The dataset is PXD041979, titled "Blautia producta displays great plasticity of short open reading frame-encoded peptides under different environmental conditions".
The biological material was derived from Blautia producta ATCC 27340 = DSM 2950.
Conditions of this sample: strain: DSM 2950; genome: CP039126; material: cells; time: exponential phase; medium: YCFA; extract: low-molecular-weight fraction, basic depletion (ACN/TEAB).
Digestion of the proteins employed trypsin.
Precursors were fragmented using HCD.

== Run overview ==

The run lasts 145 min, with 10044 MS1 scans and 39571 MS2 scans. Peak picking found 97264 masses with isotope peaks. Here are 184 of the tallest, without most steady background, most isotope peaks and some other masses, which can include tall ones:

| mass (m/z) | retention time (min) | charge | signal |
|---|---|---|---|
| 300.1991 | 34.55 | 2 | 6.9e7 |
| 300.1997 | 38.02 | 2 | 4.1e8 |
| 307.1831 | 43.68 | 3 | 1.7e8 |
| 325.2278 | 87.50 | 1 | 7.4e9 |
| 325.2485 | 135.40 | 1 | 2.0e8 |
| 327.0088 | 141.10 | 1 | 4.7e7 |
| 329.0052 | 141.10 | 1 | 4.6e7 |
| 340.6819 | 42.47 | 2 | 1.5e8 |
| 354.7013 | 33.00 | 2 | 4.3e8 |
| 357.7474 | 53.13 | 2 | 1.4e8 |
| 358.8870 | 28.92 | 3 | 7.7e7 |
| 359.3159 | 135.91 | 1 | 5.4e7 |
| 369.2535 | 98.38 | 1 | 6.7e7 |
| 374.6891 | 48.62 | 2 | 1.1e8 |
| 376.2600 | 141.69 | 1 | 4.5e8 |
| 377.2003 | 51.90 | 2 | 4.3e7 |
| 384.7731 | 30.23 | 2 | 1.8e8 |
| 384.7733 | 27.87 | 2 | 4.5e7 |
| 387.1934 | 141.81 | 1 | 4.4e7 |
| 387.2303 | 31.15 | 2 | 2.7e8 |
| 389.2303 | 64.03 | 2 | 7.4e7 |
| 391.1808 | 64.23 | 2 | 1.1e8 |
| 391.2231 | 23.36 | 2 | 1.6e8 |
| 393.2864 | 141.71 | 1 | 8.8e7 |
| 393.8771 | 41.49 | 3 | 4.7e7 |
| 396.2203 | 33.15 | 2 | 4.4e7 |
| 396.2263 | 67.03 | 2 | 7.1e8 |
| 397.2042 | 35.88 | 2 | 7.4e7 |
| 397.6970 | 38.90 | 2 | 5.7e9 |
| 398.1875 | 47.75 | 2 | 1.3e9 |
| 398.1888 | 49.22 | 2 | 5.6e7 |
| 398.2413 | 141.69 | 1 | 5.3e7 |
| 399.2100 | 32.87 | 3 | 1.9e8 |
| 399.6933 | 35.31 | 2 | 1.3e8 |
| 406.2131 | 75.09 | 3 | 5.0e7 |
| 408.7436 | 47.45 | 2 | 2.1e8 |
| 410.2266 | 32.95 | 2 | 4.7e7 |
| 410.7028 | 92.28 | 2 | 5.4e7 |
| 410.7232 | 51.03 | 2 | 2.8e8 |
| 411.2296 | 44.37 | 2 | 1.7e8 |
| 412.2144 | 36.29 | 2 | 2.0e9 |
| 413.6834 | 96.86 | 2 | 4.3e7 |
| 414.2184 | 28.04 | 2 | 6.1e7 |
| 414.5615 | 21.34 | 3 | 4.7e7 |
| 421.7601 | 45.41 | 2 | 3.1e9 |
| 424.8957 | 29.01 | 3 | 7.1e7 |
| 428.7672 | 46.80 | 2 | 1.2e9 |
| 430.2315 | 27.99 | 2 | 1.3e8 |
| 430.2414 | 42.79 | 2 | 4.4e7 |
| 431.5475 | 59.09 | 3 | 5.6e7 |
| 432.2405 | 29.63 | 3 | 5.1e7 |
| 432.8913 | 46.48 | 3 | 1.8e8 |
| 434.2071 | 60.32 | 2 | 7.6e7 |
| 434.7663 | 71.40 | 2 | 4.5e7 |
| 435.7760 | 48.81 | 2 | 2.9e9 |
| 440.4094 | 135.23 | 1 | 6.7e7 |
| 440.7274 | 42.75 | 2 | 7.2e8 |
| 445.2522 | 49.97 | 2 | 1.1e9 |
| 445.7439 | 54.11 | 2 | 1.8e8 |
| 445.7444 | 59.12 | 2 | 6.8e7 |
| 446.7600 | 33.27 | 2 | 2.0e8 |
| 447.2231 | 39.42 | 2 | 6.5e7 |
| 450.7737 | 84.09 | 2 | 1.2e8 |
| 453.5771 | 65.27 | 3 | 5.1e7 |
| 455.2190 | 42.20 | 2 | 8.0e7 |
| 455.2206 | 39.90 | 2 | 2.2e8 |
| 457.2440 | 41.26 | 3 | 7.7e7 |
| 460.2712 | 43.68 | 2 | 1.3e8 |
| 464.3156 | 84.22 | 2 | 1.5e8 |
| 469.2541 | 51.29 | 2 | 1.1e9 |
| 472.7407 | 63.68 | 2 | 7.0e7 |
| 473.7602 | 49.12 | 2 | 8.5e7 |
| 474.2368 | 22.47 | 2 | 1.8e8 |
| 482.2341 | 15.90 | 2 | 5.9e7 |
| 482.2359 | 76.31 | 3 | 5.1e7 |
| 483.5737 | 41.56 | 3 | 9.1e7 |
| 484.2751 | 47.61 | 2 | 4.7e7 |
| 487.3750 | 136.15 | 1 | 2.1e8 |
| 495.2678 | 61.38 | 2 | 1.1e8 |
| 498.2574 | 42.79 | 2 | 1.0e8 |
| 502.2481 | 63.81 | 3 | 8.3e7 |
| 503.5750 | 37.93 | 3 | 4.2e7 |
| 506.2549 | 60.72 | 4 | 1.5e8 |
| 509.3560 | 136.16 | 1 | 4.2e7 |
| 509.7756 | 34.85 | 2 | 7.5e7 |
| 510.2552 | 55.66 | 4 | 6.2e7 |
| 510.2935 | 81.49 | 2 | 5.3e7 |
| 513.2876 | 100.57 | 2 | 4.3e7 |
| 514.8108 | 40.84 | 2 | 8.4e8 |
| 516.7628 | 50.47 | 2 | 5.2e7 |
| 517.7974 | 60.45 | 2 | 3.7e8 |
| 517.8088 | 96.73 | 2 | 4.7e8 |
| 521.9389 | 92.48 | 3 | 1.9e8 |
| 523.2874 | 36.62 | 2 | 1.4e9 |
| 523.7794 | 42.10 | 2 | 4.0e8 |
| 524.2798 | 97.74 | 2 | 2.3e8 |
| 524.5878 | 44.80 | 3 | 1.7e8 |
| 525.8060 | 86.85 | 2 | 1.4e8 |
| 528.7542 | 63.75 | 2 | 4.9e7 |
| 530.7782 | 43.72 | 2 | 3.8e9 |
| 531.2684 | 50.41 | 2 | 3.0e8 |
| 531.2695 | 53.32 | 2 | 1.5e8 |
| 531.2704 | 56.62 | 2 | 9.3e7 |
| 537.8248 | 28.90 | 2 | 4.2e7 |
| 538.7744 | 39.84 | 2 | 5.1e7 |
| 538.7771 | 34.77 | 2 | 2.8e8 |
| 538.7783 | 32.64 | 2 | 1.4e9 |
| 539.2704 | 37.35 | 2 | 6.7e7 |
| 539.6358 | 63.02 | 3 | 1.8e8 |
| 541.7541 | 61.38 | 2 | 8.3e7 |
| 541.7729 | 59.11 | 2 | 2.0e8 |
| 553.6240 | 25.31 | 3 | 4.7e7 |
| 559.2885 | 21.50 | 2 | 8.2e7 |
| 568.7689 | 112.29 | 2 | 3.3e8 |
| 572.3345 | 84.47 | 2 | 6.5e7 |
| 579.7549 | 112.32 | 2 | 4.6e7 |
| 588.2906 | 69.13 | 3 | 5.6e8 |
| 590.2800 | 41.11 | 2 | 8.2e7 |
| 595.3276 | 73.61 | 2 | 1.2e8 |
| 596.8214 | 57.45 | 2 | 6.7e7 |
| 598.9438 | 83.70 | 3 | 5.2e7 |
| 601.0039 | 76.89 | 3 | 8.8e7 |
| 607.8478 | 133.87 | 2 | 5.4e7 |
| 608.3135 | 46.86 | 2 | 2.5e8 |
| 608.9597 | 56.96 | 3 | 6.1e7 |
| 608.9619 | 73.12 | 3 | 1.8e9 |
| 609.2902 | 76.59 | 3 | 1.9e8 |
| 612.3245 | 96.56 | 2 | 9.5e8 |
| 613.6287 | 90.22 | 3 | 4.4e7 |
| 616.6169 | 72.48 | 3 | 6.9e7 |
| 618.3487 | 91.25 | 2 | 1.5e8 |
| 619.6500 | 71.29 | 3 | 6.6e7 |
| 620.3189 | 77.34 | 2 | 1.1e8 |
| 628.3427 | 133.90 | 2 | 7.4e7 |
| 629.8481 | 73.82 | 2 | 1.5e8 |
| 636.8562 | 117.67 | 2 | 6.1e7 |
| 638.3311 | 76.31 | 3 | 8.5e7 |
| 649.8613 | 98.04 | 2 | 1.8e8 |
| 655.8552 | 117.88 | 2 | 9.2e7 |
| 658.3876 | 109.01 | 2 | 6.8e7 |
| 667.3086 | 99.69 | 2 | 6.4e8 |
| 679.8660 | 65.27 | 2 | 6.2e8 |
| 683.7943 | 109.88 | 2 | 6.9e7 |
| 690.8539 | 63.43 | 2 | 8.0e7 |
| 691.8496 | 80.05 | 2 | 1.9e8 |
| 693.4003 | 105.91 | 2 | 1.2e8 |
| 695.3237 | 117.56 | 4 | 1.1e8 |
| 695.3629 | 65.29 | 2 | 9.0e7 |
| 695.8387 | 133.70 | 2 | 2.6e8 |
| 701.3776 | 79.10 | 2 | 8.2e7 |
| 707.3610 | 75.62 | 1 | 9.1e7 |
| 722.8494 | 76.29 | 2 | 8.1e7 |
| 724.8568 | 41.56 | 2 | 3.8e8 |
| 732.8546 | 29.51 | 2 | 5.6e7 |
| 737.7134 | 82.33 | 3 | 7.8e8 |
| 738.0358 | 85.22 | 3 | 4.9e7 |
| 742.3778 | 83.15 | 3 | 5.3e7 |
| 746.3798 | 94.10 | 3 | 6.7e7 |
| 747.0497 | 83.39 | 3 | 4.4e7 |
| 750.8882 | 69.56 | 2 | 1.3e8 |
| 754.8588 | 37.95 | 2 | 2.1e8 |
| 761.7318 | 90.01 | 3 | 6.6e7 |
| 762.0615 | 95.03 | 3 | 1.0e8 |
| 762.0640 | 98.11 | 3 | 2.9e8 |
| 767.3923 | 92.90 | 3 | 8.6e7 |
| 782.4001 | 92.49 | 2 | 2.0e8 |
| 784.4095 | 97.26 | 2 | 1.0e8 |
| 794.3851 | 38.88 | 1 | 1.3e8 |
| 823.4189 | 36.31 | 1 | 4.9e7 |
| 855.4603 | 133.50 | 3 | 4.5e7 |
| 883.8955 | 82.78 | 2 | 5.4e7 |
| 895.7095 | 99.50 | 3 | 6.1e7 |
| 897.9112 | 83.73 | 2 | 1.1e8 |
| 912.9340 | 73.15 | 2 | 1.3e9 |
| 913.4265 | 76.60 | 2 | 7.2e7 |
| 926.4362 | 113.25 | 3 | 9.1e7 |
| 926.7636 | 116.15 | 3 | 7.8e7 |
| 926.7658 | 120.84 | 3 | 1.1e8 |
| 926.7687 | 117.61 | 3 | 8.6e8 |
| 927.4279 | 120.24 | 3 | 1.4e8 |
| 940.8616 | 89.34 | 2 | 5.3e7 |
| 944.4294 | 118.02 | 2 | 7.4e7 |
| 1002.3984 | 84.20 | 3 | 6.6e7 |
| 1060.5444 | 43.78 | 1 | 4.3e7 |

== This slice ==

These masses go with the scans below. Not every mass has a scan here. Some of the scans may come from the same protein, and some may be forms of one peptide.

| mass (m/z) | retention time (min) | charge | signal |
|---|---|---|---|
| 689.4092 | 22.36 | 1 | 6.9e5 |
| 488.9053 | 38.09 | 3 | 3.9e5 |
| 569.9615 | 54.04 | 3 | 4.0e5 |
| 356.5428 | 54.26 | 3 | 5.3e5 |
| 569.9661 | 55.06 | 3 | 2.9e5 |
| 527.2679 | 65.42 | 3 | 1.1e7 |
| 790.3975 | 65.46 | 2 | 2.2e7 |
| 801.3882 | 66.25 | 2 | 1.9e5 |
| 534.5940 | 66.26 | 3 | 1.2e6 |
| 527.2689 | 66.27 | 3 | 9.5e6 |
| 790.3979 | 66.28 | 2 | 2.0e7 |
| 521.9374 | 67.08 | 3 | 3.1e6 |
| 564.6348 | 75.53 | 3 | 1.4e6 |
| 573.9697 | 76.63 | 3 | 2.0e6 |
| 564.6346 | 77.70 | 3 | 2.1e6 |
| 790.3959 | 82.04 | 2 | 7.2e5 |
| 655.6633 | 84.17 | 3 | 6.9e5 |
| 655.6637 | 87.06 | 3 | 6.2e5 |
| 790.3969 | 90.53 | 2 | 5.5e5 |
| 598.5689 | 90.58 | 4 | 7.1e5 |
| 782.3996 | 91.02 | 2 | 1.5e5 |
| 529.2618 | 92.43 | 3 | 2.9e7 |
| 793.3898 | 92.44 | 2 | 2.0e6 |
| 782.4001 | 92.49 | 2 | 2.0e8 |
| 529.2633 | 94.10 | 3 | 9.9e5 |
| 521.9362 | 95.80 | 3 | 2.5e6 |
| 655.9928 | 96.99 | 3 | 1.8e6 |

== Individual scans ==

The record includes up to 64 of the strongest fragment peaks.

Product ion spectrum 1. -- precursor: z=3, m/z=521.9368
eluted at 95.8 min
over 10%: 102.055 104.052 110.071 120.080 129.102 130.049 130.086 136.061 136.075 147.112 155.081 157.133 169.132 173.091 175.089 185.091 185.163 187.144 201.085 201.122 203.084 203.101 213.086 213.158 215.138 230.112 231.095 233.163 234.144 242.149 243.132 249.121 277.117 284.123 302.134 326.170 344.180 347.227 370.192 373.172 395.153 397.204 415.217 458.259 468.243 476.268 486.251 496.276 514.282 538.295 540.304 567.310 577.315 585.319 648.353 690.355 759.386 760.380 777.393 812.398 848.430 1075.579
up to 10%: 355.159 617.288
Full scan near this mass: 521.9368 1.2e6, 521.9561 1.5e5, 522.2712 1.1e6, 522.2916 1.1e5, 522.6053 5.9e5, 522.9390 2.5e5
Peaks accounted for:
* 102.055 = Imm-E
* 104.052 = Imm-M
* 129.102 = y1-18
* 130.086 = y1-17
* 147.112 = y1
* 155.081 = internal AT-18
* 173.091 = internal AT
* 175.089 = internal AM-28
* 185.163 = internal LV-28
* 201.085 = internal AE
* 201.122 = internal LS
* 203.084 = internal AM
* 203.101 = a2
* 213.086 = b2-18
* 213.158 = internal LV
* 215.138 = internal EL-28
* 231.095 = b2
* 234.144 = y2
* 242.149 = internal VAA
* 243.132 = internal EL
* 284.123 = internal EAT-18
* 302.134 = internal EAT
* 326.170 = b3-18
* 344.180 = b3
* 347.227 = y3
* 373.172 = internal AEAT
* 415.217 = internal ATEL
* 458.259 = y4-18
* 476.268 = y4
* 496.276 = b5-18
* 514.282 = b5
* 567.310 = b6-18
* 577.315 = y5
* 585.319 = b6
* 648.353 = y6
* 759.386 = y7-18
* 777.393 = y7
* 848.430 = y8
Peptide candidates:
1. TELVAAMAEATELSK (98%)
From: HU family DNA-binding protein (GXM18_22690, A0ABX6JHC0)

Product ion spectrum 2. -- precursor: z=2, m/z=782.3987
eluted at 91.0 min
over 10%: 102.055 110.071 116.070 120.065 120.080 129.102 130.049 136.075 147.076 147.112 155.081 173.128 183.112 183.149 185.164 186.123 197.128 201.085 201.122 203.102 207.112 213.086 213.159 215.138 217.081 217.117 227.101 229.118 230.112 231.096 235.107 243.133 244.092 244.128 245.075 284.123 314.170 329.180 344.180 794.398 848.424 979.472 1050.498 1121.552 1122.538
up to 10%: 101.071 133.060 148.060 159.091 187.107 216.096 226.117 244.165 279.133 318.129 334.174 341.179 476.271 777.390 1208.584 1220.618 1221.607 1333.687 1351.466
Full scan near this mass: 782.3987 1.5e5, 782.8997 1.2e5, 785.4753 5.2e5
Same neutral mass as scan 1, in a different charge state, but 5 min earlier. The peaks in common include scan 1's b2, b3, y1, y4, y7 and y8.
Peaks accounted for:
* 102.055 = Imm-E
* 129.102 = y1-18
* 147.112 = y1
* 203.102 = a2
* 213.086 = b2-18
* 217.117 = y2-17
* 231.096 = b2
* 344.180 = b3
* 476.271 = y4
* 777.390 = y7
* 848.424 = y8
* 979.472 = y9
* 1050.498 = y10
* 1121.552 = y11
* 1220.618 = y12
* 1333.687 = y13
Peptide candidates:
1. TELVAAMAEATELSK (99%)
From: HU family DNA-binding protein (GXM18_22690, A0ABX6JHC0)

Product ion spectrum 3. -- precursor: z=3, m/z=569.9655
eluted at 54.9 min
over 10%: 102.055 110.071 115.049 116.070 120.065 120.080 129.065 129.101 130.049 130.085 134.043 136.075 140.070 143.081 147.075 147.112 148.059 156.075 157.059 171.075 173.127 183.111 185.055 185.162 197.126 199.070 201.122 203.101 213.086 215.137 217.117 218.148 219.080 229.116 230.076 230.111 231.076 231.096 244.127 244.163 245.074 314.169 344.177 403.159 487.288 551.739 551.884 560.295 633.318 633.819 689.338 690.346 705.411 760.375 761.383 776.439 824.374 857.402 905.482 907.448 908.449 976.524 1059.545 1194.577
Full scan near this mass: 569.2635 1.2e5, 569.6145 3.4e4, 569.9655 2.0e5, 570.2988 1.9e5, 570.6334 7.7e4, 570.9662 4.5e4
Relative to scan 1, the neutral mass is about 144.09 Da heavier. The peaks in common include scan 1's b2, b3 and y1.
Peaks accounted for:
* 102.055 = Imm-E
* 129.101 = y1-18
* 130.085 = y1-17
* 147.112 = y1
* 203.101 = a2
* 213.086 = b2-18
* 231.096 = b2
* 344.177 = b3
* 633.318 = y12^2
* 633.819 = y12^2 M+1
* 705.411 = y6
* 776.439 = y7
* 905.482 = y8
* 976.524 = y9
* 1194.577 = y11
Peptide candidates:
1. TELVAAM(ox)AEATELSKK (99%)
From: HU family DNA-binding protein (GXM18_22690, A0ABX6JHC0)

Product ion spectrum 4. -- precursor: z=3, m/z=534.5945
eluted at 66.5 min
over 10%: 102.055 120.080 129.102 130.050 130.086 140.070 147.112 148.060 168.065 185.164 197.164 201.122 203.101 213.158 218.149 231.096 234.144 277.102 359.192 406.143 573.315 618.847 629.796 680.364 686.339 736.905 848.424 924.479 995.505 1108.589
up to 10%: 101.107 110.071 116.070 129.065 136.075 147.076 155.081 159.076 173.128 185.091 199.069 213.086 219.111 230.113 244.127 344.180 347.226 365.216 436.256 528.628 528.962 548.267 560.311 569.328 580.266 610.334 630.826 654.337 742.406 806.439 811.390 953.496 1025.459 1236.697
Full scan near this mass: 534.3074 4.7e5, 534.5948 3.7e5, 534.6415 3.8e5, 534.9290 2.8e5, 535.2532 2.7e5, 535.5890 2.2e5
Compared with scan 1, this peptide measures about 37.97 Da heavier. The peaks in common include that scan's b2, b3, y1, y2 and y3.
Peaks accounted for:
* 101.107 = Imm-K
* 102.055 = Imm-E
* 129.102 = y1-18
* 130.086 = y1-17
* 147.112 = y1
* 203.101 = a2
* 213.086 = b2-18
* 231.096 = b2
* 234.144 = y2
* 344.180 = b3
* 347.226 = y3
* 548.267 = y11-64^2
* 580.266 = y11^2
* 629.796 = y12^2
* 654.337 = y13-64^2
* 686.339 = y13^2
* 1025.459 = b10
Peptide candidates:
1. TELVAAM(ox)AEATELSK plus a sodium ion in place of a proton (+21.982 Da), site not determined (90%)
From: HU family DNA-binding protein (GXM18_22690, A0ABX6JHC0)

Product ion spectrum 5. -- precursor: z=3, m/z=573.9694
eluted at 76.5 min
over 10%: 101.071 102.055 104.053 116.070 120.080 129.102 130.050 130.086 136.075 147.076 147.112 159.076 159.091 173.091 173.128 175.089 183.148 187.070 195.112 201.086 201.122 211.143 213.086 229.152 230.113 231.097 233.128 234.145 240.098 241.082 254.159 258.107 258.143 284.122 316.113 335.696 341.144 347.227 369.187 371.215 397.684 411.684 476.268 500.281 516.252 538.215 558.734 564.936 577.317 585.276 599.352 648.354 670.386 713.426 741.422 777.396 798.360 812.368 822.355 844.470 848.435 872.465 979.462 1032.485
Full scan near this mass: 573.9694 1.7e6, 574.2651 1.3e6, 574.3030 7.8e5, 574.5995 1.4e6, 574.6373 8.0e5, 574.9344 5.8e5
Against scan 1, this peptide measures about 156.10 Da heavier. The peaks in common include that scan's y1, y2, y3, y4, y5, y6, y7 and y8. Shifted by that mass: that scan's b3 to 500.281 (b4 here), b5 to 670.386 (b6 here), b6 to 741.422 (b7 here).
Peaks accounted for:
* 102.055 = Imm-E
* 104.053 = Imm-M
* 129.102 = y1-18
* 130.086 = y1-17
* 147.112 = y1
* 173.091 = internal AT
* 173.128 = internal LS-28
* 201.086 = internal AE
* 201.122 = internal LS
* 213.086 = internal TE-18
* 231.097 = internal TE
* 234.145 = y2
* 335.696 = b6^2
* 347.227 = y3
* 369.187 = b3-18
* 371.215 = b7^2
* 476.268 = y4
* 500.281 = b4
* 577.317 = y5
* 599.352 = b5
* 648.354 = y6
* 670.386 = b6
* 713.426 = a7
* 741.422 = b7
* 777.396 = y7
* 844.470 = a8
* 848.435 = y8
* 872.465 = b8
Peptide candidates:
1. RTELVAAMAEATELSK (99%)
From: HU family DNA-binding protein (GXM18_22690, A0ABX6JHC0)

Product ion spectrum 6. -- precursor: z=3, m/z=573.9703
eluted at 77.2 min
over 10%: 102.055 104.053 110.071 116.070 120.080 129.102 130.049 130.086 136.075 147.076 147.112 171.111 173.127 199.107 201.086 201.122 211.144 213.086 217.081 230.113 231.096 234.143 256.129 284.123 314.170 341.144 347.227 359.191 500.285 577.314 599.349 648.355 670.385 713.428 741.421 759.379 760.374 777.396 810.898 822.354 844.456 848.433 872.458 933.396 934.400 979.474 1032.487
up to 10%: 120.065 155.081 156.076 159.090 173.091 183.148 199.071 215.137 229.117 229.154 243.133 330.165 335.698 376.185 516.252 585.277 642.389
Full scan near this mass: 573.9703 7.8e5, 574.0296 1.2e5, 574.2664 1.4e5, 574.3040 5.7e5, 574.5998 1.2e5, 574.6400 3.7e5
Same precursor as scan 5. The peaks in common include that scan's b8, y1, y2, y3, y5, y6, y7 and y8.
Peaks accounted for:
* 102.055 = Imm-E
* 104.053 = Imm-M
* 129.102 = y1-18
* 130.086 = y1-17
* 147.112 = y1
* 234.143 = y2
* 330.165 = internal ELS
* 335.698 = b6^2
* 347.227 = y3
* 500.285 = b4
* 577.314 = y5
* 599.349 = b5
* 642.389 = a6
* 648.355 = y6
* 670.385 = b6
* 713.428 = a7
* 741.421 = b7
* 759.379 = y7-18
* 760.374 = y7-17
* 777.396 = y7
* 848.433 = y8
* 872.458 = b8
* 979.474 = y9
* 1032.487 = y10-18
Peptide candidates:
1. RTELVAAMAEATELSK (99%)
From: HU family DNA-binding protein (GXM18_22690, A0ABX6JHC0)

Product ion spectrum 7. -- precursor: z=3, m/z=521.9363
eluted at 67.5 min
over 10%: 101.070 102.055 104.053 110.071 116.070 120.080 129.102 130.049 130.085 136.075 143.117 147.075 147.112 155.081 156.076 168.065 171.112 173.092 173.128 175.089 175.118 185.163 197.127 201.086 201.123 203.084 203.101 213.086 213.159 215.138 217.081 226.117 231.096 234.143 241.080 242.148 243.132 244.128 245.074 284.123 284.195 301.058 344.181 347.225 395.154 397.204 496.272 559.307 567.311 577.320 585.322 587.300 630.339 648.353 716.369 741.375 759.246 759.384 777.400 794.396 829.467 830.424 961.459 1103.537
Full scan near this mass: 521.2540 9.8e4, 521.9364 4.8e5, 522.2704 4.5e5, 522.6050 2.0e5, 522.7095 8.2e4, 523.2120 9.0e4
The same precursor as scan 1, but 28 min earlier. Recurring here: scan 1's b3, b6, y1, y2, y3, y5, y6 and y7.
Peaks accounted for:
* 102.055 = Imm-E
* 104.053 = Imm-M
* 129.102 = y1-18
* 130.085 = y1-17
* 143.117 = internal VA-28
* 147.112 = y1
* 155.081 = internal AT-18
* 171.112 = internal VA
* 173.092 = internal AT
* 173.128 = internal LS-28
* 175.089 = internal AM-28
* 185.163 = internal LV-28
* 201.086 = internal AE
* 201.123 = internal LS
* 203.084 = internal AM
* 203.101 = a2
* 213.086 = b2-18
* 213.159 = internal LV
* 215.138 = internal EL-28
* 231.096 = b2
* 234.143 = y2
* 242.148 = internal VAA
* 243.132 = internal EL
* 284.195 = internal LVA
* 344.181 = b3
* 347.225 = y3
* 496.272 = b5-18
* 559.307 = y5-18
* 567.311 = b6-18
* 577.320 = y5
* 585.322 = b6
* 630.339 = y6-18
* 648.353 = y6
* 716.369 = b7
* 759.384 = y7-18
* 777.400 = y7
* 830.424 = y8-18
* 961.459 = y9-18
* 1103.537 = y11-18
Peptide candidates:
1. TELVAAMAEATELSK (99%)
From: HU family DNA-binding protein (GXM18_22690, A0ABX6JHC0)

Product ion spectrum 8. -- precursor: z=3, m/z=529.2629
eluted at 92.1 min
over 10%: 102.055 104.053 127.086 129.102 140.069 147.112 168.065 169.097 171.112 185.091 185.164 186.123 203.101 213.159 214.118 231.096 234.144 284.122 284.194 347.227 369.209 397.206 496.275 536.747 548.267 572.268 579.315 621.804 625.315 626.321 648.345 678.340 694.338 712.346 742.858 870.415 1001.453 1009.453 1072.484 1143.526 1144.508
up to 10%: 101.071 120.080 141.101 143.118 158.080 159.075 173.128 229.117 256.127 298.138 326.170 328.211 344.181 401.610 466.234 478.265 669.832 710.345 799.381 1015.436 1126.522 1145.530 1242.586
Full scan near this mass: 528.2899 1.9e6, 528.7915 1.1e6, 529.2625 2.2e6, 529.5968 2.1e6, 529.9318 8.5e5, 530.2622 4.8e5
Compared with scan 4, the neutral mass is about 15.99 Da lighter. Shared peaks include that scan's b2, b3, y1, y2 and y3. Shifted by that mass, divided by the ion's charge: that scan's b10 to 1009.453, y11^2 to 572.268, y12^2 to 621.804, y13^2 to 678.340.
Peaks accounted for:
* 102.055 = Imm-E
* 104.053 = Imm-M
* 129.102 = y1-18
* 143.118 = internal VA-28
* 147.112 = y1
* 171.112 = internal VA
* 185.164 = internal LV-28
* 203.101 = a2
* 213.159 = internal LV
* 231.096 = b2
* 234.144 = y2
* 284.194 = internal LVA
* 326.170 = b3-18
* 344.181 = b3
* 347.227 = y3
* 496.275 = b5-18
* 536.747 = y10^2
* 572.268 = y11^2
* 621.804 = y12^2
* 648.345 = y6
* 669.832 = y13-17^2
* 678.340 = y13^2
* 742.858 = y14^2
* 799.381 = y7
* 870.415 = y8
* 1001.453 = y9
* 1009.453 = b10
* 1072.484 = y10
* 1143.526 = y11
* 1242.586 = y12
Peptide candidates:
1. TELVAAMAEATELSK with a sodium ion in place of a proton (+21.982 Da); the site is not settled (90%)
From: HU family DNA-binding protein (GXM18_22690, A0ABX6JHC0)

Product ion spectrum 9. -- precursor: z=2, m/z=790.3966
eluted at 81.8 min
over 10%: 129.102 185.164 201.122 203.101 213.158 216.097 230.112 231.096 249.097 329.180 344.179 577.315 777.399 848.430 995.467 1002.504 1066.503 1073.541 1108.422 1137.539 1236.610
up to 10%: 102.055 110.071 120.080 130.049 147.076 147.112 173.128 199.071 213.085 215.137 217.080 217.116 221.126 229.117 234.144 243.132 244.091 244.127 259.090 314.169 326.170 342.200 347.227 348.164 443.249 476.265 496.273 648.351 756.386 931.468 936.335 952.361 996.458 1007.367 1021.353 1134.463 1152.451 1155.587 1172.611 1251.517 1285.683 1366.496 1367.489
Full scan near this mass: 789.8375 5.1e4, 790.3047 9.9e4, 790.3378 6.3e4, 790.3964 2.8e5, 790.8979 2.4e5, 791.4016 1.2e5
Relative to scan 1, this peptide measures about 15.99 Da heavier. Recurring here: that scan's y1, y2, y3, y4, y5, y6, y7 and y8.
Peaks accounted for:
* 102.055 = Imm-E
* 129.102 = y1-18
* 147.112 = y1
* 173.128 = internal LS-28
* 185.164 = internal LV-28
* 201.122 = internal LS
* 203.101 = a2
* 213.085 = b2-18
* 213.158 = internal LV
* 215.137 = internal EL-28
* 217.116 = y2-17
* 231.096 = b2
* 234.144 = y2
* 243.132 = internal EL
* 326.170 = b3-18
* 342.200 = internal ELV
* 344.179 = b3
* 347.227 = y3
* 443.249 = b4
* 476.265 = y4
* 496.273 = b5-18
* 577.315 = y5
* 648.351 = y6
* 777.399 = y7
* 848.430 = y8
* 931.468 = y9-64
* 995.467 = y9
* 1002.504 = y10-64
* 1066.503 = y10
* 1073.541 = y11-64
* 1137.539 = y11
* 1172.611 = y12-64
* 1236.610 = y12
Peptide candidates:
1. TELVAAM(ox)AEATELSK (99%)
From: HU family DNA-binding protein (GXM18_22690, A0ABX6JHC0)

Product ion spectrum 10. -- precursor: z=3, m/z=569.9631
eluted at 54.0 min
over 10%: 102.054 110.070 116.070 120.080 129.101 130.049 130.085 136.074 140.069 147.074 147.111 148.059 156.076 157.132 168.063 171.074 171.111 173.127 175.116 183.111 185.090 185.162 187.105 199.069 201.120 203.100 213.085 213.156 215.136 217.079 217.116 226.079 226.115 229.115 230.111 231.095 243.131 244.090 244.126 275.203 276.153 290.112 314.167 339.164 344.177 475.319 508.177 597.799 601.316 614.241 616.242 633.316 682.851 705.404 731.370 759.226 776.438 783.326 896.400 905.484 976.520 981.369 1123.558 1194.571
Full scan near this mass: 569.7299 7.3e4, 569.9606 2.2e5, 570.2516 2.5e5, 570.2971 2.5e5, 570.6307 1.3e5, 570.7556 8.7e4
Same precursor as scan 3. Recurring here: that scan's b2, b3, y1, y6, y7, y8, y9 and y12^2.
Peaks accounted for:
* 102.054 = Imm-E
* 129.101 = y1-18
* 130.085 = y1-17
* 147.111 = y1
* 203.100 = a2
* 213.085 = b2-18
* 231.095 = b2
* 275.203 = y2
* 290.112 = internal AAM(ox)
* 344.177 = b3
* 475.319 = y4
* 597.799 = y11^2
* 601.316 = y12-64^2
* 633.316 = y12^2
* 682.851 = y13^2
* 705.404 = y6
* 776.438 = y7
* 905.484 = y8
* 976.520 = y9
* 1123.558 = y10
Peptide candidates:
1. TELVAAM(ox)AEATELSKK (90%)
From: HU family DNA-binding protein (GXM18_22690, A0ABX6JHC0)

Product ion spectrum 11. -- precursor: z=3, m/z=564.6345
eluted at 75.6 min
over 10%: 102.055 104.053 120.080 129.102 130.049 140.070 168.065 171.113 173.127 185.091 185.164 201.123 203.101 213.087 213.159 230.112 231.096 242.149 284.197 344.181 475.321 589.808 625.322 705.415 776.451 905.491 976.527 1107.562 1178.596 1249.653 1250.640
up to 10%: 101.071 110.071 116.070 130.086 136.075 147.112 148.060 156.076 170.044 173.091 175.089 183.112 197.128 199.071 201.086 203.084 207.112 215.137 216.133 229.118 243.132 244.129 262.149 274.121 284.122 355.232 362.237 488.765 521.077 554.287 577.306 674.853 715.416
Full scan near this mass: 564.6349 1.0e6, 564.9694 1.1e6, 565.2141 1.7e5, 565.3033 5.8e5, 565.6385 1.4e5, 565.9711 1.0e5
Compared with scan 10, this peptide measures about 15.99 Da lighter. Recurring here: that scan's b2, b3, y1, y4, y6, y7, y8 and y9. Moved by the same mass, divided by the ion's charge: scan 10's y10 to 1107.562, y11^2 to 589.808, y12^2 to 625.322, y13^2 to 674.853.
Peaks accounted for:
* 102.055 = Imm-E
* 104.053 = Imm-M
* 129.102 = y1-18
* 130.086 = y1-17
* 147.112 = y1
* 171.113 = internal VA
* 173.091 = internal AT
* 173.127 = internal LS-28
* 175.089 = internal AM-28
* 183.112 = internal LS-18
* 185.164 = internal LV-28
* 201.086 = internal AE
* 201.123 = internal LS
* 203.084 = internal AM
* 203.101 = a2
* 213.087 = b2-18
* 213.159 = internal LV
* 215.137 = internal EL-28
* 216.133 = internal SK
* 231.096 = b2
* 242.149 = internal VAA
* 243.132 = internal EL
* 274.121 = internal AAM
* 284.197 = internal LVA
* 344.181 = b3
* 355.232 = internal LVAA
* 362.237 = y3
* 475.321 = y4
* 488.765 = y9^2
* 554.287 = y10^2
* 589.808 = y11^2
* 625.322 = y12^2
* 674.853 = y13^2
* 705.415 = y6
* 776.451 = y7
* 905.491 = y8
* 976.527 = y9
* 1107.562 = y10
* 1178.596 = y11
* 1249.653 = y12
Peptide candidates:
1. TELVAAMAEATELSKK (99%)
From: HU family DNA-binding protein (GXM18_22690, A0ABX6JHC0)

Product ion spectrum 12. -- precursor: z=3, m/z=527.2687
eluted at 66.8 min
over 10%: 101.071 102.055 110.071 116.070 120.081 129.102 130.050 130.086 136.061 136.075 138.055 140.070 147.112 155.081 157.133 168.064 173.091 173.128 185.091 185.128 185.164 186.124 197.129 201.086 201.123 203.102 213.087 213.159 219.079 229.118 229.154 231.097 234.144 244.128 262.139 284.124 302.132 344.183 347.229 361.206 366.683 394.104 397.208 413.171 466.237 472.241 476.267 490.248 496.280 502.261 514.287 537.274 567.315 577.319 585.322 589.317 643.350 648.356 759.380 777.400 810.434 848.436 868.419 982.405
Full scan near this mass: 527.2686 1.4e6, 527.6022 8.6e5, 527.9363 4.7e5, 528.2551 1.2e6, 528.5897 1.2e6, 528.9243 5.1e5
The same neutral mass as scan 9, at another charge, but 15 min earlier. Recurring here: that scan's y1, y2, y3, y4, y5, y6, y7 and y8.
Peaks accounted for:
* 102.055 = Imm-E
* 129.102 = y1-18
* 130.086 = y1-17
* 147.112 = y1
* 155.081 = internal AT-18
* 173.091 = internal AT
* 173.128 = internal LS-28
* 185.164 = internal LV-28
* 201.086 = internal AE
* 201.123 = internal LS
* 203.102 = a2
* 213.087 = b2-18
* 213.159 = internal LV
* 219.079 = internal AM(ox)
* 231.097 = b2
* 234.144 = y2
* 284.124 = internal EAT-18
* 302.132 = internal EAT
* 344.183 = b3
* 347.229 = y3
* 476.267 = y4
* 496.280 = b5-18
* 514.287 = b5
* 567.315 = b6-18
* 577.319 = y5
* 585.322 = b6
* 648.356 = y6
* 759.380 = y7-18
* 777.400 = y7
* 848.436 = y8
Peptide candidates:
1. TELVAAM(ox)AEATELSK (99%)
From: HU family DNA-binding protein (GXM18_22690, A0ABX6JHC0)

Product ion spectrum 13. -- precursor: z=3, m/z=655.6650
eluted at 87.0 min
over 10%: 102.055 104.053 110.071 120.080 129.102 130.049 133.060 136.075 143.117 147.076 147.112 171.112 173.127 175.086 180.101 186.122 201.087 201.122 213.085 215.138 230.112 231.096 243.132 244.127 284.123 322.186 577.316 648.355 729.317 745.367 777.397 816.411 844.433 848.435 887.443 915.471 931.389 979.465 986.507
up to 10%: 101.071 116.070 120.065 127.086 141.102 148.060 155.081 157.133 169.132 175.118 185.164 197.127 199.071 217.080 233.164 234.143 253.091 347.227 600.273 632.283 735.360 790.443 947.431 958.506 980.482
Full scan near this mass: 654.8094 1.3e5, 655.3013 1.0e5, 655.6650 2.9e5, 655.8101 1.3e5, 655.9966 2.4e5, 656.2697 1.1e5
Compared with scan 6, this peptide measures about 245.08 Da heavier. Recurring here: that scan's y1, y2, y3, y5, y6, y7, y8 and y9. Moved by the same mass: scan 6's b4 to 745.367 (b6 here), b5 to 844.433 (b7 here), b6 to 915.471 (b8 here), b7 to 986.507 (b9 here).
Peaks accounted for:
* 102.055 = Imm-E
* 104.053 = Imm-M
* 129.102 = y1-18
* 147.112 = y1
* 234.143 = y2
* 347.227 = y3
* 577.316 = y5
* 632.283 = b5
* 648.355 = y6
* 745.367 = b6
* 777.397 = y7
* 844.433 = b7
* 848.435 = y8
* 915.471 = b8
* 958.506 = a9
* 979.465 = y9
* 986.507 = b9
Peptide candidates:
1. MNRTELVAAMAEATELSK (99%)
From: HU family DNA-binding protein (GXM18_22690, A0ABX6JHC0)

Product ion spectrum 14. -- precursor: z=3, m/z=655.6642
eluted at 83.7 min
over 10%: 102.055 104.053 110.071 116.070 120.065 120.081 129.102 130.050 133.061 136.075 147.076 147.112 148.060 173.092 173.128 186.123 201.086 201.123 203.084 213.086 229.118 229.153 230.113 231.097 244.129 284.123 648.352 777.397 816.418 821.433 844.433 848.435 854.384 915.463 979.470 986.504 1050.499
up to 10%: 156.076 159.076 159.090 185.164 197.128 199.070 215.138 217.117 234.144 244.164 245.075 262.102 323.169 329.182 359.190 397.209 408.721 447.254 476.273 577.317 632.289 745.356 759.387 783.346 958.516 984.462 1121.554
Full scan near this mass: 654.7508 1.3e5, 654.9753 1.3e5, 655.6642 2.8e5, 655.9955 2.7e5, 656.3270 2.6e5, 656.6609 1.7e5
The same precursor as scan 13, but 3 min earlier. Recurring here: scan 13's b9, y1, y2, y5, y6, y7, y8 and y9.
Peaks accounted for:
* 102.055 = Imm-E
* 104.053 = Imm-M
* 129.102 = y1-18
* 147.112 = y1
* 217.117 = y2-17
* 234.144 = y2
* 476.273 = y4
* 577.317 = y5
* 632.289 = b5
* 648.352 = y6
* 745.356 = b6
* 759.387 = y7-18
* 777.397 = y7
* 844.433 = b7
* 848.435 = y8
* 915.463 = b8
* 958.516 = a9
* 979.470 = y9
* 986.504 = b9
* 1050.499 = y10
* 1121.554 = y11
Peptide candidates:
1. MNRTELVAAMAEATELSK (99%)
From: HU family DNA-binding protein (GXM18_22690, A0ABX6JHC0)

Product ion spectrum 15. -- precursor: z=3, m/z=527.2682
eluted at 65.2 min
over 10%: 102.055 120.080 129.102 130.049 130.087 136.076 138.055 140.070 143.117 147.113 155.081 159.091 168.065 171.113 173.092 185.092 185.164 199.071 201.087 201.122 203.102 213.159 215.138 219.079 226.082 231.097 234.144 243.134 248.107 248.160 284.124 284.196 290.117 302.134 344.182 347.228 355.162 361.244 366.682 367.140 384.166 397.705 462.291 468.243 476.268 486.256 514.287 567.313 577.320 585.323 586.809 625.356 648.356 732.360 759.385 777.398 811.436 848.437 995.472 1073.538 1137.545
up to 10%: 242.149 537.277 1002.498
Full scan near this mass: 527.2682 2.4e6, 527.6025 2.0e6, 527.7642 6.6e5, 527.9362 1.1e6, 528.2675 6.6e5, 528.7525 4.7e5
The same precursor as scan 12, but 2 min earlier. The peaks in common include scan 12's y1, y2, y3, y4, y5, y6, y7 and y8.
Peaks accounted for:
* 102.055 = Imm-E
* 129.102 = y1-18
* 130.087 = y1-17
* 143.117 = internal VA-28
* 147.113 = y1
* 155.081 = internal AT-18
* 171.113 = internal VA
* 173.092 = internal AT
* 185.164 = internal LV-28
* 201.087 = internal AE
* 201.122 = internal LS
* 203.102 = a2
* 213.159 = internal LV
* 215.138 = internal EL-28
* 219.079 = internal AM(ox)
* 231.097 = b2
* 234.144 = y2
* 242.149 = internal VAA
* 243.134 = internal EL
* 284.124 = internal EAT-18
* 284.196 = internal LVA
* 290.117 = internal AAM(ox)
* 302.134 = internal EAT
* 344.182 = b3
* 347.228 = y3
* 476.268 = y4
* 514.287 = b5
* 567.313 = b6-18
* 577.320 = y5
* 585.323 = b6
* 648.356 = y6
* 732.360 = b7
* 759.385 = y7-18
* 777.398 = y7
* 848.437 = y8
* 995.472 = y9
* 1137.545 = y11
Peptide candidates:
1. TELVAAM(ox)AEATELSK (99%)
From: HU family DNA-binding protein (GXM18_22690, A0ABX6JHC0)
Looks chimeric with: ENWYTLTK, charge 2, m/z 527.76; its peaks: y2 248.160, y3 361.244, y4 462.291, y5 625.356, y6 811.436

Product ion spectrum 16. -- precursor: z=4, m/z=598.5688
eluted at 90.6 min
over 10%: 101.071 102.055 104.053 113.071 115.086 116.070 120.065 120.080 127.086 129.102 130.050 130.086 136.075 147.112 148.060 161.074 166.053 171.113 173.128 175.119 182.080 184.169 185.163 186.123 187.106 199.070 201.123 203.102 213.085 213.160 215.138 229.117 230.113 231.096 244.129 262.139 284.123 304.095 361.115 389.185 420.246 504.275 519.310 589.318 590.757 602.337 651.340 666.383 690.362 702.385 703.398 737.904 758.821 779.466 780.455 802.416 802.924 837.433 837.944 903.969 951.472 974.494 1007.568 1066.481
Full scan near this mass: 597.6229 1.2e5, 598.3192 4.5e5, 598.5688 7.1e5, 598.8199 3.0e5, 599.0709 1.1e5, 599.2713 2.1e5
Peaks accounted for:
* 102.055 = Imm-E
* 104.053 = Imm-M
* 129.102 = y1-18
* 130.086 = y1-17
* 147.112 = y1
* 203.102 = a2
* 213.085 = b2-18
* 231.096 = b2
* 602.337 = y6
* 702.385 = y13^2
* 737.904 = y14^2
* 802.416 = y15^2
* 802.924 = y15^2 M+1
* 837.433 = b16^2
* 837.944 = y16^2
* 974.494 = y19^2
Peptide candidates:
1. TELVAAMAEATELSKKDAEAALK with an M+1 precursor (90%)
From: HU family DNA-binding protein (GXM18_22690, A0ABX6JHC0)

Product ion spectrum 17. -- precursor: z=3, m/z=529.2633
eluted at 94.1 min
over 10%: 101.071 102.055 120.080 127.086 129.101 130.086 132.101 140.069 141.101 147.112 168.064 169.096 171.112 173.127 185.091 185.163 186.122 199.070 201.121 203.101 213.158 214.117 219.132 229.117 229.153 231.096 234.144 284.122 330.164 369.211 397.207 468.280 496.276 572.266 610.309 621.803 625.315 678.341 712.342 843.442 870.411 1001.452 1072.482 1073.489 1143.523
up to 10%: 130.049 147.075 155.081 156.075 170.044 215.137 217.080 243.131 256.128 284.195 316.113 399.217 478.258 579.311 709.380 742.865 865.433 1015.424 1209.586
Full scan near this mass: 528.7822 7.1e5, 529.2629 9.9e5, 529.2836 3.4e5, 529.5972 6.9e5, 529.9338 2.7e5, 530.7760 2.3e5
Same precursor as scan 8, but 2 min later. The peaks in common include scan 8's y8, y9, y10, y11, y11^2, y12^2, y13^2 and y14^2.
Peaks accounted for:
* 102.055 = Imm-E
* 129.101 = y1-18
* 130.086 = y1-17
* 147.112 = y1
* 203.101 = a2
* 231.096 = b2
* 234.144 = y2
* 284.195 = internal LVA
* 330.164 = internal ELS
* 496.276 = b5-18
* 572.266 = y11^2
* 621.803 = y12^2
* 678.341 = y13^2
* 742.865 = y14^2
* 870.411 = y8
* 1001.452 = y9
* 1072.482 = y10
* 1073.489 = y10 M+1
* 1143.523 = y11
Peptide candidates:
1. TELVAAMAEATELSK with a sodium ion in place of a proton (+21.982 Da); the site is not settled (90%)
From: HU family DNA-binding protein (GXM18_22690, A0ABX6JHC0)

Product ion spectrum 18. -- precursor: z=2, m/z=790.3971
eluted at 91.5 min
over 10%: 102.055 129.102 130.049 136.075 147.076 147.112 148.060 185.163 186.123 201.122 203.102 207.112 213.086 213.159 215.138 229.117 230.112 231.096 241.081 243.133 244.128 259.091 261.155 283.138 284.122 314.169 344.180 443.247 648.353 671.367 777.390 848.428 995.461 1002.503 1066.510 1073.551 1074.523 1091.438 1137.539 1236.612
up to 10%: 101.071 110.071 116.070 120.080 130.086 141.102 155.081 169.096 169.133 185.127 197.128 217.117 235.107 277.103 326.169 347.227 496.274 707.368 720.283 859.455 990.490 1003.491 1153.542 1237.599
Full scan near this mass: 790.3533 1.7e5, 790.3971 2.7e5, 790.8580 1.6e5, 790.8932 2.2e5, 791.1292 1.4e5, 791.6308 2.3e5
The same precursor as scan 9, but 10 min later. The peaks in common include that scan's y3, y6, y7, y8, y9, y10, y11 and y12.
Peaks accounted for:
* 102.055 = Imm-E
* 129.102 = y1-18
* 130.086 = y1-17
* 147.112 = y1
* 203.102 = a2
* 213.086 = b2-18
* 217.117 = y2-17
* 231.096 = b2
* 326.169 = b3-18
* 344.180 = b3
* 347.227 = y3
* 443.247 = b4
* 496.274 = b5-18
* 648.353 = y6
* 777.390 = y7
* 848.428 = y8
* 995.461 = y9
* 1002.503 = y10-64
* 1066.510 = y10
* 1137.539 = y11
* 1236.612 = y12
Peptide candidates:
1. TELVAAM(ox)AEATELSK (99%)
From: HU family DNA-binding protein (GXM18_22690, A0ABX6JHC0)

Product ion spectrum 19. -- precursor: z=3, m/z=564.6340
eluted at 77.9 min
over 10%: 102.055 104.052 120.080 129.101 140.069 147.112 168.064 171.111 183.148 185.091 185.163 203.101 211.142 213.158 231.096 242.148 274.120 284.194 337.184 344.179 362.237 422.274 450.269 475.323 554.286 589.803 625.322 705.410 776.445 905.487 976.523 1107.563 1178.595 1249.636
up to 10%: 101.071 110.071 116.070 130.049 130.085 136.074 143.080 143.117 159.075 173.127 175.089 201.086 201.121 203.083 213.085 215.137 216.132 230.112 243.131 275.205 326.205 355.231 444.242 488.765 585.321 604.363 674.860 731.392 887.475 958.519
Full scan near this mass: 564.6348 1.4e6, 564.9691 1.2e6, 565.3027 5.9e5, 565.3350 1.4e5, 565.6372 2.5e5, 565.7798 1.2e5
The same precursor as scan 11, but 2 min later. Recurring here: that scan's y9^2, y10, y10^2, y11, y11^2, y12, y12^2 and y13^2.
Peaks accounted for:
* 102.055 = Imm-E
* 104.052 = Imm-M
* 129.101 = y1-18
* 130.085 = y1-17
* 143.080 = internal AA
* 143.117 = internal VA-28
* 147.112 = y1
* 171.111 = internal VA
* 173.127 = internal LS-28
* 175.089 = internal AM-28
* 185.163 = internal LV-28
* 201.086 = internal AE
* 201.121 = internal LS
* 203.083 = internal AM
* 203.101 = a2
* 213.085 = b2-18
* 213.158 = internal LV
* 215.137 = internal EL-28
* 216.132 = internal SK
* 231.096 = b2
* 242.148 = internal VAA
* 243.131 = internal EL
* 274.120 = internal AAM
* 275.205 = y2
* 284.194 = internal LVA
* 344.179 = b3
* 355.231 = internal LVAA
* 362.237 = y3
* 444.242 = y8-18^2
* 475.323 = y4
* 488.765 = y9^2
* 554.286 = y10^2
* 585.321 = b6
* 589.803 = y11^2
* 604.363 = y5
* 625.322 = y12^2
* 674.860 = y13^2
* 705.410 = y6
* 731.392 = y14^2
* 776.445 = y7
* 887.475 = y8-18
* 905.487 = y8
* 958.519 = y9-18
* 976.523 = y9
* 1107.563 = y10
* 1178.595 = y11
* 1249.636 = y12
Peptide candidates:
1. TELVAAMAEATELSKK (99%)
From: HU family DNA-binding protein (GXM18_22690, A0ABX6JHC0)

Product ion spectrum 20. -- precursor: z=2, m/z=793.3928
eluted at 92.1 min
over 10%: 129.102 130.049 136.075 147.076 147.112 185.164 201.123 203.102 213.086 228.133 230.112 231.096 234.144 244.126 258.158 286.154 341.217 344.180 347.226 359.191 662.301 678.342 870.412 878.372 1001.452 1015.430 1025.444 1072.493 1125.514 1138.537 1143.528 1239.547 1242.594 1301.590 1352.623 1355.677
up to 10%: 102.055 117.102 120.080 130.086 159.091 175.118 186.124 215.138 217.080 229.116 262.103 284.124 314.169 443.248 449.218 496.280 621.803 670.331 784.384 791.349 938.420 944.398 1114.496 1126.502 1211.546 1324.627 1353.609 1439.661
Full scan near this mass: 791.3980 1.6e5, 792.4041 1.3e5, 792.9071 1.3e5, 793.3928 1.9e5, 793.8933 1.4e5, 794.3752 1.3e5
The same neutral mass as scan 17, in a different charge state, but 2 min earlier. The peaks in common include that scan's y1, y2, y8, y9, y10, y11, y12^2 and y13^2.
Peaks accounted for:
* 102.055 = Imm-E
* 129.102 = y1-18
* 130.086 = y1-17
* 147.112 = y1
* 201.123 = internal LS
* 203.102 = a2
* 213.086 = b2-18
* 231.096 = b2
* 234.144 = y2
* 344.180 = b3
* 347.226 = y3
* 443.248 = b4
* 621.803 = y12^2
* 678.342 = y13^2
* 784.384 = p-18^2
* 870.412 = y8
* 938.420 = b9
* 1001.452 = y9
* 1072.493 = y10
* 1125.514 = y11-18
* 1126.502 = y11-17
* 1143.528 = y11
* 1211.546 = a12
* 1239.547 = b12
* 1242.594 = y12
* 1324.627 = a13
* 1352.623 = b13
* 1355.677 = y13
* 1439.661 = b14
Peptide candidates:
1. TELVAAMAEATELSK plus a sodium ion in place of a proton (+21.982 Da), site not determined (90%)
From: HU family DNA-binding protein (GXM18_22690, A0ABX6JHC0)

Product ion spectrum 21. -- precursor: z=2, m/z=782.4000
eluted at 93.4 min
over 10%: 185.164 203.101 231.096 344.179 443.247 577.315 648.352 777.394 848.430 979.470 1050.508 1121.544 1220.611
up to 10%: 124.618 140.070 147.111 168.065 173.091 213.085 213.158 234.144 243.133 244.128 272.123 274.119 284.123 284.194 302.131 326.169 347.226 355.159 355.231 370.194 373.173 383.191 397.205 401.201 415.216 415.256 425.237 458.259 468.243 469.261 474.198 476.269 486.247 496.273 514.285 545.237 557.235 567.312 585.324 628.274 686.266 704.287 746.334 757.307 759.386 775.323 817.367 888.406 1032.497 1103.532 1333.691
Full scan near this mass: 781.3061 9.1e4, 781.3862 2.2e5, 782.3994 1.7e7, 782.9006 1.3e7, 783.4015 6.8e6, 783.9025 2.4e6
Same neutral mass as scan 7, in a different charge state, but 26 min later. Recurring here: scan 7's b3, b6, y1, y2, y3, y5, y6 and y7.
Peaks accounted for:
* 147.111 = y1
* 173.091 = internal AT
* 185.164 = internal LV-28
* 203.101 = a2
* 213.085 = b2-18
* 213.158 = internal LV
* 231.096 = b2
* 234.144 = y2
* 243.133 = internal EL
* 272.123 = internal AEA
* 274.119 = internal AAM
* 284.123 = internal EAT-18
* 284.194 = internal LVA
* 302.131 = internal EAT
* 326.169 = b3-18
* 344.179 = b3
* 347.226 = y3
* 355.231 = internal LVAA
* 415.216 = internal ATEL
* 425.237 = b4-18
* 443.247 = b4
* 458.259 = y4-18
* 476.269 = y4
* 496.273 = b5-18
* 514.285 = b5
* 567.312 = b6-18
* 577.315 = y5
* 585.324 = b6
* 648.352 = y6
* 759.386 = y7-18
* 777.394 = y7
* 848.430 = y8
* 979.470 = y9
* 1032.497 = y10-18
* 1050.508 = y10
* 1103.532 = y11-18
* 1121.544 = y11
* 1220.611 = y12
* 1333.691 = y13
Peptide candidates:
1. TELVAAMAEATELSK (99%)
From: HU family DNA-binding protein (GXM18_22690, A0ABX6JHC0)

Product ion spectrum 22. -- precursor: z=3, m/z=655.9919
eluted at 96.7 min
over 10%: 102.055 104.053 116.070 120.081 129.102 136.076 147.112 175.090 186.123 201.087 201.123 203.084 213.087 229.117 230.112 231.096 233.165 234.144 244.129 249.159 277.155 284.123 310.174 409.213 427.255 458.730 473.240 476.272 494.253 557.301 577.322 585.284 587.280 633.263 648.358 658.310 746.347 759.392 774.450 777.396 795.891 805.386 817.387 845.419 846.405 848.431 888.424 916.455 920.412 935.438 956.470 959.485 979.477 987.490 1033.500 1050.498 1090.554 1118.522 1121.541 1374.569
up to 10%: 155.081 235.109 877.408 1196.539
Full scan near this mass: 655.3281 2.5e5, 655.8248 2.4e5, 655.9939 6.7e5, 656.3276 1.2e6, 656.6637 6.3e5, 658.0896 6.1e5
Against scan 13, the neutral mass is about 0.98 Da heavier. The peaks in common include that scan's y1, y2, y5, y6, y7, y8 and y9. Shifted by that mass: that scan's b5 to 633.263, b6 to 746.347, b7 to 845.419, b8 to 916.455, b9 to 987.490.
Peaks accounted for:
* 102.055 = Imm-E
* 104.053 = Imm-M
* 129.102 = y1-18
* 147.112 = y1
* 175.090 = internal AM-28
* 201.087 = internal AE
* 201.123 = internal LS
* 203.084 = internal AM
* 213.087 = internal TE-18
* 231.096 = internal TE
* 234.144 = y2
* 458.730 = b8^2
* 476.272 = y4
* 494.253 = b9^2
* 577.322 = y5
* 633.263 = b5
* 648.358 = y6
* 746.347 = b6
* 759.392 = y7-18
* 777.396 = y7
* 845.419 = b7
* 848.431 = y8
* 916.455 = b8
* 979.477 = y9
* 987.490 = b9
* 1033.500 = y10-17
* 1050.498 = y10
* 1118.522 = b10
* 1121.541 = y11
Peptide candidates:
1. MN(deam)RTELVAAMAEATELSK (95%)
From: HU family DNA-binding protein (GXM18_22690, A0ABX6JHC0)

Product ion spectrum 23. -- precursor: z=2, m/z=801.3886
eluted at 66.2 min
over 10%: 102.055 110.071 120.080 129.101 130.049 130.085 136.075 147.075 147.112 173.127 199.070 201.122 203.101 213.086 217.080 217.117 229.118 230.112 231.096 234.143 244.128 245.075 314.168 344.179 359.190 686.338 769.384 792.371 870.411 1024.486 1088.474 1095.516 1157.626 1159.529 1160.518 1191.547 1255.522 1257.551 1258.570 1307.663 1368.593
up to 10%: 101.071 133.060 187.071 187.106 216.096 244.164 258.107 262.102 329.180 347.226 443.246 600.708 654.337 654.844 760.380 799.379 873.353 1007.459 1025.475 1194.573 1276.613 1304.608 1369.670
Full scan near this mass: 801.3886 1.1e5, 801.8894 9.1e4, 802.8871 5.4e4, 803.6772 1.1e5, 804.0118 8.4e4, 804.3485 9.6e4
Same neutral mass as scan 4, in a different charge state and at about the same time. Shared peaks include that scan's b2, b3, y1, y2, y3 and y13^2.
Peaks accounted for:
* 102.055 = Imm-E
* 129.101 = y1-18
* 130.085 = y1-17
* 147.112 = y1
* 203.101 = a2
* 213.086 = b2-18
* 217.117 = y2-17
* 231.096 = b2
* 234.143 = y2
* 344.179 = b3
* 347.226 = y3
* 443.246 = b4
* 654.337 = y13-64^2
* 654.844 = y13-64^2 M+1
* 686.338 = y13^2
* 769.384 = p-64^2
* 792.371 = p-18^2
* 799.379 = y7
* 870.411 = y8
* 1024.486 = y10-64
* 1088.474 = y10
* 1095.516 = y11-64
* 1159.529 = y11
* 1191.547 = b12-64
* 1307.663 = y13-64
Peptide candidates:
1. TELVAAM(ox)AEATELSK, carrying a sodium ion in place of a proton (+21.982 Da) at an undetermined site (90%)
From: HU family DNA-binding protein (GXM18_22690, A0ABX6JHC0)

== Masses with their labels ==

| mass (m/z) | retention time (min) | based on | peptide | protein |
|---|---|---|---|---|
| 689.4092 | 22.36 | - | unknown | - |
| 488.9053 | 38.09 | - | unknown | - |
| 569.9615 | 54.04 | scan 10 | TELVAAM(ox)AEATELSKK | HU family DNA-binding protein (A0ABX6JHC0) |
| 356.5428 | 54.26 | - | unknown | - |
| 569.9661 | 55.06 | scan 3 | TELVAAM(ox)AEATELSKK | HU family DNA-binding protein (A0ABX6JHC0) |
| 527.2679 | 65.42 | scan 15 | TELVAAM(ox)AEATELSK | HU family DNA-binding protein (A0ABX6JHC0) |
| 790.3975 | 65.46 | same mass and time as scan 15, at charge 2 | TELVAAM(ox)AEATELSK | HU family DNA-binding protein (A0ABX6JHC0) |
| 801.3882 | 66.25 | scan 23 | TELVAAM(ox)AEATELSK with a sodium ion in place of a proton (+21.982 Da) (unlocalised) | HU family DNA-binding protein (A0ABX6JHC0) |
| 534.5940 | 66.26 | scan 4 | TELVAAM(ox)AEATELSK with a sodium ion in place of a proton (+21.982 Da); the site is not settled | HU family DNA-binding protein (A0ABX6JHC0) |
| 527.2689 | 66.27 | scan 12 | TELVAAM(ox)AEATELSK | HU family DNA-binding protein (A0ABX6JHC0) |
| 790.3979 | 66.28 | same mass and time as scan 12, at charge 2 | TELVAAM(ox)AEATELSK | HU family DNA-binding protein (A0ABX6JHC0) |
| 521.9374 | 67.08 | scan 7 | TELVAAMAEATELSK | HU family DNA-binding protein (A0ABX6JHC0) |
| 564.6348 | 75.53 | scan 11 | TELVAAMAEATELSKK | HU family DNA-binding protein (A0ABX6JHC0) |
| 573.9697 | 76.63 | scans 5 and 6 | RTELVAAMAEATELSK | HU family DNA-binding protein (A0ABX6JHC0) |
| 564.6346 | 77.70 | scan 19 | TELVAAMAEATELSKK | HU family DNA-binding protein (A0ABX6JHC0) |
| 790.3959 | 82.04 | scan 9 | TELVAAM(ox)AEATELSK | HU family DNA-binding protein (A0ABX6JHC0) |
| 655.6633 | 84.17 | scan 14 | MNRTELVAAMAEATELSK | HU family DNA-binding protein (A0ABX6JHC0) |
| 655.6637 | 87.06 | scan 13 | MNRTELVAAMAEATELSK | HU family DNA-binding protein (A0ABX6JHC0) |
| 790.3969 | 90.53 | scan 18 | TELVAAM(ox)AEATELSK | HU family DNA-binding protein (A0ABX6JHC0) |
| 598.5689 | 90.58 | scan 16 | TELVAAMAEATELSKKDAEAALK with an M+1 precursor | HU family DNA-binding protein (A0ABX6JHC0) |
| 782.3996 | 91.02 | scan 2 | TELVAAMAEATELSK | HU family DNA-binding protein (A0ABX6JHC0) |
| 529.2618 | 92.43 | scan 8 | TELVAAMAEATELSK and a sodium ion in place of a proton (+21.982 Da), position not fixed by the fragments | HU family DNA-binding protein (A0ABX6JHC0) |
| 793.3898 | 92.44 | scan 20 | TELVAAMAEATELSK, carrying a sodium ion in place of a proton (+21.982 Da) at an undetermined site | HU family DNA-binding protein (A0ABX6JHC0) |
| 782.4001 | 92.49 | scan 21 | TELVAAMAEATELSK | HU family DNA-binding protein (A0ABX6JHC0) |
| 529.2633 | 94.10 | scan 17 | TELVAAMAEATELSK and a sodium ion in place of a proton (+21.982 Da), position not fixed by the fragments | HU family DNA-binding protein (A0ABX6JHC0) |
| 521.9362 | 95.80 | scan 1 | TELVAAMAEATELSK | HU family DNA-binding protein (A0ABX6JHC0) |
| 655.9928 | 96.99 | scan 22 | MN(deam)RTELVAAMAEATELSK | HU family DNA-binding protein (A0ABX6JHC0) |

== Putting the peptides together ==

- Scans 1, 2, 3, 4, 5, 6, 7, 8, 9, 10, 11, 12, 13, 14, 15, 16, 17, 18, 19, 20, 21, 22 and 23: 5 peptides of HU family DNA-binding protein (GXM18_22690, A0ABX6JHC0). These scans cover residues 1-26 of its 91 residues.